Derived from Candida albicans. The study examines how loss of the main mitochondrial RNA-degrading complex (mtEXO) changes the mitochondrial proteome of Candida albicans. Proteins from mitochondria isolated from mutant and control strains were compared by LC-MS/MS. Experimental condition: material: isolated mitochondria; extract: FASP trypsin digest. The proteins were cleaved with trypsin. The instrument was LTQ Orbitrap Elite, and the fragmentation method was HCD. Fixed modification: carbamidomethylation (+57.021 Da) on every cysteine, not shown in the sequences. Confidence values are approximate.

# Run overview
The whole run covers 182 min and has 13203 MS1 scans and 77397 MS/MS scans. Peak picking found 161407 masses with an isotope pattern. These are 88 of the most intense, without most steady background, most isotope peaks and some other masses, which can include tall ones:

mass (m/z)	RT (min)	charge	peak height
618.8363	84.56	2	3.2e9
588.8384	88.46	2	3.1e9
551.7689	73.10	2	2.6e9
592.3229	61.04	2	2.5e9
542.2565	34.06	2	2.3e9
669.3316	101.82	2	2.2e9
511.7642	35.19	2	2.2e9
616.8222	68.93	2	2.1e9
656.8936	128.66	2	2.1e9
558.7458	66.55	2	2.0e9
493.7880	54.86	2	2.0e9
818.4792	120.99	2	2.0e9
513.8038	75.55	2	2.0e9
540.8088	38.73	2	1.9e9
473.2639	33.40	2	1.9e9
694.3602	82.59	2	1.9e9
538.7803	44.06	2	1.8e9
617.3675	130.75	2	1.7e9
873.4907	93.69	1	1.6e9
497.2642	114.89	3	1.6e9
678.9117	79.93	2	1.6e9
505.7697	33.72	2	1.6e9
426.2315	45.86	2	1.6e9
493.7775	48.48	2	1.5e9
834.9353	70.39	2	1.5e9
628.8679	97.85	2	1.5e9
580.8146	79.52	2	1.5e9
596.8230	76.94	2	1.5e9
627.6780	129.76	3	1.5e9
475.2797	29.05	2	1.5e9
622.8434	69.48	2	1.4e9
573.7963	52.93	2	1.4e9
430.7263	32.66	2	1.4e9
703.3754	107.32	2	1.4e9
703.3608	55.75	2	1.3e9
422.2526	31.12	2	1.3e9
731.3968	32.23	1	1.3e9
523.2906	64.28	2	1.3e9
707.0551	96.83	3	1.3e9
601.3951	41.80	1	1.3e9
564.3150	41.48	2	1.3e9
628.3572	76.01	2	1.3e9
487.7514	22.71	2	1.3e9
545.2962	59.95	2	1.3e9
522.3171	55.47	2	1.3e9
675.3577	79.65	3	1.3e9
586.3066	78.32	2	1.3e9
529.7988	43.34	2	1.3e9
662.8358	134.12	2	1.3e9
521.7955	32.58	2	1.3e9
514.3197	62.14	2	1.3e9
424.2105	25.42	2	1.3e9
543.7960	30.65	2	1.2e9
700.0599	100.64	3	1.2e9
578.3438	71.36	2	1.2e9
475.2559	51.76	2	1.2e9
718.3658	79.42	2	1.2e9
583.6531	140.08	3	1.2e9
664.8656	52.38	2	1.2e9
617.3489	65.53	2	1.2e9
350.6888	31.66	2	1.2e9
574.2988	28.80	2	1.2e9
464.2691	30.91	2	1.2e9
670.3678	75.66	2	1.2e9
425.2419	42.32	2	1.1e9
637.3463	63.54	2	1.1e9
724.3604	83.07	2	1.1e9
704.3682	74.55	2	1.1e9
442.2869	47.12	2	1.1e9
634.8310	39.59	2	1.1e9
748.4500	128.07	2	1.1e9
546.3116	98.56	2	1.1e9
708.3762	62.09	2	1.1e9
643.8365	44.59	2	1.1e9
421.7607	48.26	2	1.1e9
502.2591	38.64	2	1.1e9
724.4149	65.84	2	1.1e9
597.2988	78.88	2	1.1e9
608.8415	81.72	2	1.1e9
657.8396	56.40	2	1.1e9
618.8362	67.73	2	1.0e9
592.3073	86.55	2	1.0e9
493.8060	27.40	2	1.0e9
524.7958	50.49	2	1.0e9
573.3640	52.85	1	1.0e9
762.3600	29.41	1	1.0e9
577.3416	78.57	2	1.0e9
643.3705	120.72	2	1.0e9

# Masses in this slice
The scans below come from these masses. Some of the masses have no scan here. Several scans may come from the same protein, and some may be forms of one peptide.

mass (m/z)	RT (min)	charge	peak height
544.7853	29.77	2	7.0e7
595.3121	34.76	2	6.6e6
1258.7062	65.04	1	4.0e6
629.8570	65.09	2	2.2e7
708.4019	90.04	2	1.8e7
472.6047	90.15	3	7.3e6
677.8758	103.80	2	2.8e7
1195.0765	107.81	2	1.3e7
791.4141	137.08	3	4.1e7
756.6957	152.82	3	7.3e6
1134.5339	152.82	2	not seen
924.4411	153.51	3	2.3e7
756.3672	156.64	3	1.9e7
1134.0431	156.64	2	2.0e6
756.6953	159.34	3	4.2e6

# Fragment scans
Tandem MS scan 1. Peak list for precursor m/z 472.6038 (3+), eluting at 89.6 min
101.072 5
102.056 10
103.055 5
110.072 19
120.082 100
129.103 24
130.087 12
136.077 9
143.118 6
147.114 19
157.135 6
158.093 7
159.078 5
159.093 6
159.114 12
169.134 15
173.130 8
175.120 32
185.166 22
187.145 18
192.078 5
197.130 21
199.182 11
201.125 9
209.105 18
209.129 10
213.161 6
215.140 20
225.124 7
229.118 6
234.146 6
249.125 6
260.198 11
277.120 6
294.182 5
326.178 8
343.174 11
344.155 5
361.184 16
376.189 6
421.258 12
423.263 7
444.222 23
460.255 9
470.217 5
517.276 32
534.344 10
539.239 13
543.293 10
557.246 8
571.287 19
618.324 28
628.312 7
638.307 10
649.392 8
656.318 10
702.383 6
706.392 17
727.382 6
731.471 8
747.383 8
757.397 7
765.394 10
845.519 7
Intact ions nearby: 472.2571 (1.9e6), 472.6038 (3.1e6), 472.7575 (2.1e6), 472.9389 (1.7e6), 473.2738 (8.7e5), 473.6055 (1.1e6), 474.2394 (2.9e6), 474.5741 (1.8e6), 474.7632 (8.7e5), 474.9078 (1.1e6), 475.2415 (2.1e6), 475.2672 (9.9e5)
Plausible peptides:
* RGEEVPVEFIIK, probability 99%
Ion assignments: 102.06 imm E; 120.08 imm F; 129.10 y1-H2O; 130.09 y1-NH3; 147.11 y1; 187.15 y3++; 260.20 y2; 343.17 b3; 376.19 internal VEF; 423.26 y7++; 543.29 a5; 571.29 b5; 649.39 y5; 845.52 y7

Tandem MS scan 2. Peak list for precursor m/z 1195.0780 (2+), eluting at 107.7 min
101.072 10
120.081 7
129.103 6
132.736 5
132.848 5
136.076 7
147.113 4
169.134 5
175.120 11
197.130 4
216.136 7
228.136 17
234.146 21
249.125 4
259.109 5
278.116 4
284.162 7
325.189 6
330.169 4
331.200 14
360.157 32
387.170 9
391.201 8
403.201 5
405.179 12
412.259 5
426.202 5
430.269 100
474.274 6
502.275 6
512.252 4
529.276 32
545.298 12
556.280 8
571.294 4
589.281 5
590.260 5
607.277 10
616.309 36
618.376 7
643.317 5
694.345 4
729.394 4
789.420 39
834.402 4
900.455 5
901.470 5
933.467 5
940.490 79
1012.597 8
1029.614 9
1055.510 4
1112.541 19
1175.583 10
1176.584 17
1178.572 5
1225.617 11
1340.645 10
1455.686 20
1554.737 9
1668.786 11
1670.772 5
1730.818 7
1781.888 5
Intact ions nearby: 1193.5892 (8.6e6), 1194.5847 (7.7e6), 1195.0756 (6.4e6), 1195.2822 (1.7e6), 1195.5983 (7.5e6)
Plausible peptides:
* INYSELNVDDIGDPNISPQER as its M+1 isotope, probability 99%
Ion assignments: 101.07 imm Q; 136.08 imm Y; 175.12 y1; 228.14 b2; 325.19 internal PNI; 330.17 internal SEL; 391.20 b3; 512.25 y4-NH3; 529.28 y4; 607.28 b5; 616.31 y5; 729.39 y6; 834.40 b7; 933.47 b8; 940.49 y8; 1055.51 y9; 1112.54 y10; 1225.62 y11; 1340.65 y12; 1455.69 y13; 1554.74 y14; 1668.79 y15; 1781.89 y16

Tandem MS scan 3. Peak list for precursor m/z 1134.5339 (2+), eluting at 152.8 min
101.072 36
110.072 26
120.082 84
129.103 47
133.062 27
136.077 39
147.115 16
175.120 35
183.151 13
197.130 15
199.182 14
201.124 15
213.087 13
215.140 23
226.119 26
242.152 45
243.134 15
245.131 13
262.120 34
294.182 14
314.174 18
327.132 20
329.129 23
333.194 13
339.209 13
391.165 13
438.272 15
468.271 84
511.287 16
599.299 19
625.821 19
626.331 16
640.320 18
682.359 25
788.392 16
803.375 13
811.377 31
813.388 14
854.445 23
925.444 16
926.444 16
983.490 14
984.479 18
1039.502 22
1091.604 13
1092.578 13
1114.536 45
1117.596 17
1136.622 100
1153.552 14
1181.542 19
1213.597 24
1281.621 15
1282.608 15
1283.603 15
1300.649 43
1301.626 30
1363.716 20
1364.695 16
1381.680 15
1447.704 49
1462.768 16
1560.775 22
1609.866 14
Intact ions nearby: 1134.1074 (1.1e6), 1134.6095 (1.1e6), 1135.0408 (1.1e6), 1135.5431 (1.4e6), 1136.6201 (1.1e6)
Plausible peptides:
* FNETDTLFSVMETLGN(deam)GVHR, probability 99%
Ion assignments: 110.07 imm H; 120.08 imm F; 175.12 y1; 262.12 b2; 391.17 b3; 468.27 y4; 640.32 y6; 854.45 y8; 983.49 y9; 1114.54 y10; 1213.60 y11; 1282.61 y12-H2O; 1283.60 y12-NH3; 1300.65 y12; 1447.70 y13; 1560.78 y14

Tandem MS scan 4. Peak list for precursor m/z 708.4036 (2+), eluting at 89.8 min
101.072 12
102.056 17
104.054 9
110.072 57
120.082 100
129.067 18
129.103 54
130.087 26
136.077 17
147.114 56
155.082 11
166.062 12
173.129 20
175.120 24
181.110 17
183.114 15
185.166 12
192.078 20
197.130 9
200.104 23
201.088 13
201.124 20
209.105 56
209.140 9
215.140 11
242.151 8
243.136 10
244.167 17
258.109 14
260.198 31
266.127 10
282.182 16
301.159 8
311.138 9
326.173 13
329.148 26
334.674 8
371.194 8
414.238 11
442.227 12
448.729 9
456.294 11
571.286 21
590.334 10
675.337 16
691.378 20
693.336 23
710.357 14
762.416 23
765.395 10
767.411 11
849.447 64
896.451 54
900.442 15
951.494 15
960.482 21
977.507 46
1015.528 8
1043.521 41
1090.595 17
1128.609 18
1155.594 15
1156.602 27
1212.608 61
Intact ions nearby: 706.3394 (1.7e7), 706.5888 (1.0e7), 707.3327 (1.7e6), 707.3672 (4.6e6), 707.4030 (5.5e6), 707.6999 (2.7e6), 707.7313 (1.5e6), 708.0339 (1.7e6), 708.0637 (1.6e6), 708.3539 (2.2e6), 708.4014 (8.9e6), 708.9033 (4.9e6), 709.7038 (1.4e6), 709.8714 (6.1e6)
Same neutral mass as scan 1, at another charge and at about the same time. The peaks in common include that scan's b5, y1 and y2.
Plausible peptides:
* RGEEVPVEFIIK, probability 99%
Ion assignments: 102.06 imm E; 120.08 imm F; 129.10 y1-H2O; 130.09 y1-NH3; 147.11 y1; 260.20 y2; 326.17 internal EVP; 334.67 b6++; 448.73 b8++; 571.29 b5; 767.41 b7; 896.45 b8; 1015.53 a9; 1043.52 b9; 1128.61 a10; 1156.60 b10

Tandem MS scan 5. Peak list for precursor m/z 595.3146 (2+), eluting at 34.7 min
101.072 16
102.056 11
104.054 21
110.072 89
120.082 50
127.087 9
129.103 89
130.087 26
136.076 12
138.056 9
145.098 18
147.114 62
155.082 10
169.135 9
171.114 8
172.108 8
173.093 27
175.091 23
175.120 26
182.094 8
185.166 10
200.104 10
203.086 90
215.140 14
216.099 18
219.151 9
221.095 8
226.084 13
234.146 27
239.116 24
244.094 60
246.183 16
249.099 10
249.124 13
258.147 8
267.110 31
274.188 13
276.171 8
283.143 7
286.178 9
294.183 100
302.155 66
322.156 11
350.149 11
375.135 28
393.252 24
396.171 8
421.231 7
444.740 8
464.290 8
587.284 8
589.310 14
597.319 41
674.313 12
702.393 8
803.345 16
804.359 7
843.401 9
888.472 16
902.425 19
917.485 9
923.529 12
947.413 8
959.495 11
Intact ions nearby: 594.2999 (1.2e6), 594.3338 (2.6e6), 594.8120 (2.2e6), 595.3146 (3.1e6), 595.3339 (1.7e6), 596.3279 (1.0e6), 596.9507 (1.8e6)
Plausible peptides:
* HEFVTQTISK, probability 90%
Ion assignments: 101.07 imm Q; 102.06 imm E; 110.07 imm H; 120.08 imm F; 129.10 y1-H2O; 130.09 y1-NH3; 147.11 y1; 234.15 y2; 239.12 a2; 249.10 b2-H2O; 267.11 b2; 396.17 b3-H2O; 843.40 b7; 923.53 y8

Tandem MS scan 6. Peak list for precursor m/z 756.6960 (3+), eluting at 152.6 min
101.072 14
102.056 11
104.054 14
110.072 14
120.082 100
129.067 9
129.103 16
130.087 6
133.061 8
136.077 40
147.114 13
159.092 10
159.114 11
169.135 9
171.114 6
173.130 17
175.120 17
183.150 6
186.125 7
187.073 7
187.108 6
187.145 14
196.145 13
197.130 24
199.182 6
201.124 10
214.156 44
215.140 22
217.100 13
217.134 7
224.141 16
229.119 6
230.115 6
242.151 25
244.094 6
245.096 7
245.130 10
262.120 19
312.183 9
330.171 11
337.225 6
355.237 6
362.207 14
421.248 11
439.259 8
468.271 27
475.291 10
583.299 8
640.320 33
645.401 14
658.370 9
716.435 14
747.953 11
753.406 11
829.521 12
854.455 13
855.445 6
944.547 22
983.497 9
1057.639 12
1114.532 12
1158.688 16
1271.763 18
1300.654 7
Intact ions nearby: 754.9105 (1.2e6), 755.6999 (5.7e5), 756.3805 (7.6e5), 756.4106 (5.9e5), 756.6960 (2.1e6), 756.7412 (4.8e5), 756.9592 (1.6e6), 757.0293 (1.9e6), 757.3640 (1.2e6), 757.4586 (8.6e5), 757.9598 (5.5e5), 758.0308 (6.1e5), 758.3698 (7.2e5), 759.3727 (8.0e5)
Same neutral mass as scan 3, in a different charge state and at about the same time. The peaks in common include scan 3's b2, y1, y4, y6, y8, y9 and y10.
Plausible peptides:
* FNETDTLFSVMETLGN(deam)GVHR, probability 99%
Ion assignments: 102.06 imm E; 104.05 imm M; 110.07 imm H; 120.08 imm F; 175.12 y1; 245.10 b2-NH3; 262.12 b2; 312.18 y2; 330.17 internal DTL; 362.21 internal TLF; 468.27 y4; 583.30 y5; 640.32 y6; 753.41 y7; 854.46 y8; 983.50 y9; 1114.53 y10

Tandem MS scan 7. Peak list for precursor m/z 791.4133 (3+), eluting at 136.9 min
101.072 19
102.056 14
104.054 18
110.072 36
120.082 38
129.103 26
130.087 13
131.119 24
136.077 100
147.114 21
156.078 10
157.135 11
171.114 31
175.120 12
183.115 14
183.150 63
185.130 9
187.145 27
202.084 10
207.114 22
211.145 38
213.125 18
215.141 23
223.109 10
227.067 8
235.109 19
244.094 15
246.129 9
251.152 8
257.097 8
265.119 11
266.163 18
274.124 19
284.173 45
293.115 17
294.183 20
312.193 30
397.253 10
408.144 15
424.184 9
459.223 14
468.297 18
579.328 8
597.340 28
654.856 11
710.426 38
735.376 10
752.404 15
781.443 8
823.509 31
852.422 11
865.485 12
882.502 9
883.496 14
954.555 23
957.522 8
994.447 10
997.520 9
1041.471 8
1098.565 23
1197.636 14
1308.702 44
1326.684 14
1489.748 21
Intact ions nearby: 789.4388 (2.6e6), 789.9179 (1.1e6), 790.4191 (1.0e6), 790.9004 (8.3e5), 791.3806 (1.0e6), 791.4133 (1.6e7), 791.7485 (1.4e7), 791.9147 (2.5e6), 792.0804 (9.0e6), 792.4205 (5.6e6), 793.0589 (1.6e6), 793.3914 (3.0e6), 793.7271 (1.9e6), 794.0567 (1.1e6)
Plausible peptides:
* IGSSNPITIYEDQMLIEALHK, probability 99%
Ion assignments: 101.07 imm Q; 102.06 imm E; 104.05 imm M; 110.07 imm H; 129.10 y1-H2O; 130.09 y1-NH3; 136.08 imm Y; 147.11 y1; 157.14 internal AL-CO; 171.11 b2; 183.15 internal PI-CO; 185.13 internal AL; 187.15 internal IT-CO; 202.08 internal SN; 211.15 internal PI; 215.14 internal IT; 244.09 internal DQ; 251.15 internal LH; 265.12 internal YE-CO; 266.16 y2-H2O; 284.17 y2; 293.12 internal YE; 294.18 internal PIT-H2O; 312.19 internal PIT; 408.14 internal YED; 459.22 b5; 468.30 y4; 579.33 y5-H2O; 597.34 y5; 710.43 y6; 752.40 b8-H2O; 823.51 y7; 865.49 b9-H2O; 883.50 b9; 954.56 y8; 957.52 y16++; 1197.64 y10; 1326.68 y11; 1489.75 y12

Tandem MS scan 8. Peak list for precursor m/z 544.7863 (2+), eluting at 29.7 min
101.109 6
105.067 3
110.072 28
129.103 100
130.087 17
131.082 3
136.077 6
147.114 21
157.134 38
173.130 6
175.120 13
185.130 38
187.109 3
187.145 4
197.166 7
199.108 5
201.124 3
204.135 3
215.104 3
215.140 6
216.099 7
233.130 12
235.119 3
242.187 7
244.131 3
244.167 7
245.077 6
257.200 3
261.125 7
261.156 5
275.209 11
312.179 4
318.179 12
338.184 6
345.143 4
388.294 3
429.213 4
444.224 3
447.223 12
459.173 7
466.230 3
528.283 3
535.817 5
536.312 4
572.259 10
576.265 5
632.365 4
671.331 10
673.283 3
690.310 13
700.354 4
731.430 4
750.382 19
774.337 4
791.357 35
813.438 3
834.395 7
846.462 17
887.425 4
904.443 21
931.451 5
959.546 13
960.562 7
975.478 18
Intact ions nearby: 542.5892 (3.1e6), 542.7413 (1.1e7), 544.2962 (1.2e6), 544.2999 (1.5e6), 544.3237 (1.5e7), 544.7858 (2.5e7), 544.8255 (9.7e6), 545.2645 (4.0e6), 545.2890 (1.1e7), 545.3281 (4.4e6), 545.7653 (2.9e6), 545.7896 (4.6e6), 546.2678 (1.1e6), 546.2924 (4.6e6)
Plausible peptides:
* IAITNEEGNK, probability 99%
Ion assignments: 101.11 imm K; 129.10 y1-H2O; 130.09 y1-NH3; 147.11 y1; 157.13 a2; 185.13 b2; 244.13 y2-NH3; 261.16 y2; 318.18 y3; 345.14 internal TNE; 429.21 y4-H2O; 447.22 y4; 576.27 y5; 673.28 y6-NH3; 690.31 y6; 774.34 y7-NH3; 791.36 y7; 904.44 y8; 975.48 y9
Further peaks fit a co-eluting peptide: KLDVDEIKK, 2+, precursor 544.32. Ions: 242.19 b2; 275.21 y2; 388.29 y3; 632.37 y5; 700.35 b6; 731.43 y6; 813.44 b7; 846.46 y7; 959.55 y8

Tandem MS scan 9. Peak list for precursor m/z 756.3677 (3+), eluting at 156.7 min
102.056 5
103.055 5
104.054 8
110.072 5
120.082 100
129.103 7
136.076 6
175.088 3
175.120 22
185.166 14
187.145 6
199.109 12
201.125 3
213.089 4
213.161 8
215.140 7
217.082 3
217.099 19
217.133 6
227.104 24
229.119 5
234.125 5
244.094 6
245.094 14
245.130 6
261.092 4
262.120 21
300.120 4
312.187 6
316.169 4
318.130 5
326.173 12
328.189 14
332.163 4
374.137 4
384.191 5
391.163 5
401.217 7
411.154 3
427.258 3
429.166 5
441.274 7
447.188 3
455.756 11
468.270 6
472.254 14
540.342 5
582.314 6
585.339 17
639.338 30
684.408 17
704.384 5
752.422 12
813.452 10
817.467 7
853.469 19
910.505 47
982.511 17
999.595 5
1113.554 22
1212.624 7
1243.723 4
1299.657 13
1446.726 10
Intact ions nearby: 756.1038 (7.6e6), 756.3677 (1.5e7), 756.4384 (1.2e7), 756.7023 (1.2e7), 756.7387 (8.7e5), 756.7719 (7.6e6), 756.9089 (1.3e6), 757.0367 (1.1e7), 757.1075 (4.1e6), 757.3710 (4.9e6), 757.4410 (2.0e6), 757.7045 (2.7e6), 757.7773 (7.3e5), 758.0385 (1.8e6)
Compared with scan 3, this peptide measures about 0.97 Da lighter. Recurring here: scan 3's b2, b3, y1 and y4. Shifted by that mass: that scan's y6 to 639.34, y8 to 853.47, y9 to 982.51, y10 to 1113.55, y11 to 1212.62.
Plausible peptides:
* FNETDTLFSVMETLGNGVHR, probability 99%
Ion assignments: 102.06 imm E; 104.05 imm M; 110.07 imm H; 120.08 imm F; 175.12 y1; 187.15 internal TL-CO; 215.14 internal TL; 217.08 internal TD; 234.13 a2; 244.09 internal NE; 245.09 b2-NH3; 261.09 internal ME; 262.12 b2; 300.12 internal TDT-H2O; 318.13 internal TDT; 374.14 b3-NH3; 391.16 b3; 468.27 y4; 582.31 y5; 639.34 y6; 752.42 y7; 853.47 y8; 982.51 y9; 1113.55 y10; 1212.62 y11; 1299.66 y12; 1446.73 y13
Further peaks fit a co-eluting peptide: VLDLVKPFSPFLPEVIAPER, 3+, precursor 756.10. Ions: 213.16 b2; 328.19 b3; 401.22 y3; 441.27 b4; 472.25 y4; 540.34 b5; 585.34 y5; 684.41 y6; 813.45 y7; 910.51 y8; 999.60 b9; 1243.72 b11

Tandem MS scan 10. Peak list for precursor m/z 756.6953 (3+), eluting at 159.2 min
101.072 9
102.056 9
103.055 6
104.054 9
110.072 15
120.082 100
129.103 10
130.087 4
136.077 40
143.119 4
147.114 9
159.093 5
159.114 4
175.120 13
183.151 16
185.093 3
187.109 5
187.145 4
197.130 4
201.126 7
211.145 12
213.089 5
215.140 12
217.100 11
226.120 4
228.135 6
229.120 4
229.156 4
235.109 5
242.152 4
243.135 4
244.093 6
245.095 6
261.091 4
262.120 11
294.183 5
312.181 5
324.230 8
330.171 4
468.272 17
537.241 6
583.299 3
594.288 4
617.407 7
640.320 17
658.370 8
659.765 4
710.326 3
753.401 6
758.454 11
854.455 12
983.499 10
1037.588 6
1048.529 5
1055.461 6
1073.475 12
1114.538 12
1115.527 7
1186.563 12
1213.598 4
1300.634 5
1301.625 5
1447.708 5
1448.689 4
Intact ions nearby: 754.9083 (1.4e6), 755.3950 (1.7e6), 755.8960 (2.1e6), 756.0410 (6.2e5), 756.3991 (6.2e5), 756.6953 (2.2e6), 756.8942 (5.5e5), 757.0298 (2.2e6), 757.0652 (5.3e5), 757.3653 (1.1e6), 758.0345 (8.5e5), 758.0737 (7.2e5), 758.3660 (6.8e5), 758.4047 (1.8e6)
Same precursor as scan 6, but 7 min later. Recurring here: scan 6's y2, y4, y5, y6, y7, y8, y9 and y10.
Plausible peptides:
* FNETDTLFSVMETLGN(deam)GVHR, probability 99%
Ion assignments: 102.06 imm E; 104.05 imm M; 110.07 imm H; 120.08 imm F; 159.11 internal SV-CO; 175.12 y1; 187.11 internal SV; 187.15 internal TL-CO; 197.13 internal TL-H2O; 215.14 internal TL; 217.10 internal FS-H2O; 235.11 internal FS; 244.09 internal NE; 245.10 b2-NH3; 261.09 internal ME; 262.12 b2; 312.18 y2; 330.17 internal DTL; 468.27 y4; 583.30 y5; 640.32 y6; 753.40 y7; 854.46 y8; 983.50 y9; 1055.46 b9; 1114.54 y10; 1213.60 y11; 1300.63 y12; 1447.71 y13

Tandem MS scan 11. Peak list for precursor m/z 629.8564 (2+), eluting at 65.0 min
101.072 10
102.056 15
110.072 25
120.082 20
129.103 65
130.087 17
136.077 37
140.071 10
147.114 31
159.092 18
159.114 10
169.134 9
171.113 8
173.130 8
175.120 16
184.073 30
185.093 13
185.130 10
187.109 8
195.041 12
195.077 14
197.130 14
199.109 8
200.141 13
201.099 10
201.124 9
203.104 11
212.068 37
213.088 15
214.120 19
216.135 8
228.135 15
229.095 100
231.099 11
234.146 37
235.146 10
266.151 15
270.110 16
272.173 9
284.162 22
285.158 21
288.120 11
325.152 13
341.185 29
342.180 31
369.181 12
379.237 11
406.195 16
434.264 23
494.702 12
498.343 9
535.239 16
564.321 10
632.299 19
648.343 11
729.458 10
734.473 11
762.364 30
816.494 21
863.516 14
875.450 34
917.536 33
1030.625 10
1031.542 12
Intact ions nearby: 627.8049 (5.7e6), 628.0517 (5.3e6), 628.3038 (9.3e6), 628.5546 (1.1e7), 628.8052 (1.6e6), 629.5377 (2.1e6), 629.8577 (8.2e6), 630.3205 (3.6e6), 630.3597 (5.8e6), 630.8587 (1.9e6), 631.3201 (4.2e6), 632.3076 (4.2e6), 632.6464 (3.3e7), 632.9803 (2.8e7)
Plausible peptides:
* NNLTSVPVSISK, probability 99%
Ion assignments: 129.10 y1-H2O; 130.09 y1-NH3; 147.11 y1; 201.10 a2; 212.07 b2-NH3; 216.14 y2-H2O; 229.10 b2; 234.15 y2; 266.15 internal SVP-H2O; 284.16 internal SVP; 325.15 b3-NH3; 342.18 b3; 434.26 y4; 564.32 y11-NH3++; 729.46 y7; 816.49 y8; 917.54 y9; 1030.63 y10

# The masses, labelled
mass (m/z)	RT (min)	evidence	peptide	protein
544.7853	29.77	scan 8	IAITNEEGNK	SDS24
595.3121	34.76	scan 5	HEFVTQTISK	SDS24
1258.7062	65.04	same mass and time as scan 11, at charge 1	NNLTSVPVSISK	SDS24
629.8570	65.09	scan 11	NNLTSVPVSISK	SDS24
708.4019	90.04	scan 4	RGEEVPVEFIIK	SDS24
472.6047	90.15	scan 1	RGEEVPVEFIIK	SDS24
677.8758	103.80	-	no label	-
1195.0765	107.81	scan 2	INYSELNVDDIGDPNISPQER as its M+1 isotope	SDS24
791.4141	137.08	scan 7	IGSSNPITIYEDQMLIEALHK	SDS24
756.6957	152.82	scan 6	FNETDTLFSVMETLGN(deam)GVHR	SDS24
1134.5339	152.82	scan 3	FNETDTLFSVMETLGN(deam)GVHR	SDS24
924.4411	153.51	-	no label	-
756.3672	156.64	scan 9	FNETDTLFSVMETLGNGVHR	SDS24
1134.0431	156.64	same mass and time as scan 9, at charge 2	FNETDTLFSVMETLGNGVHR	SDS24
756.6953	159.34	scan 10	FNETDTLFSVMETLGN(deam)GVHR	SDS24

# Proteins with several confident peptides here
- Scans 1, 2, 3, 4, 5, 6, 7, 8, 9, 10 and 11: 7 peptides of Protein SDS23 (SDS24, Q5A744). These scans cover residues 174-185, 213-243, 246-257, 267-296 and 333-353 of its 628 residues.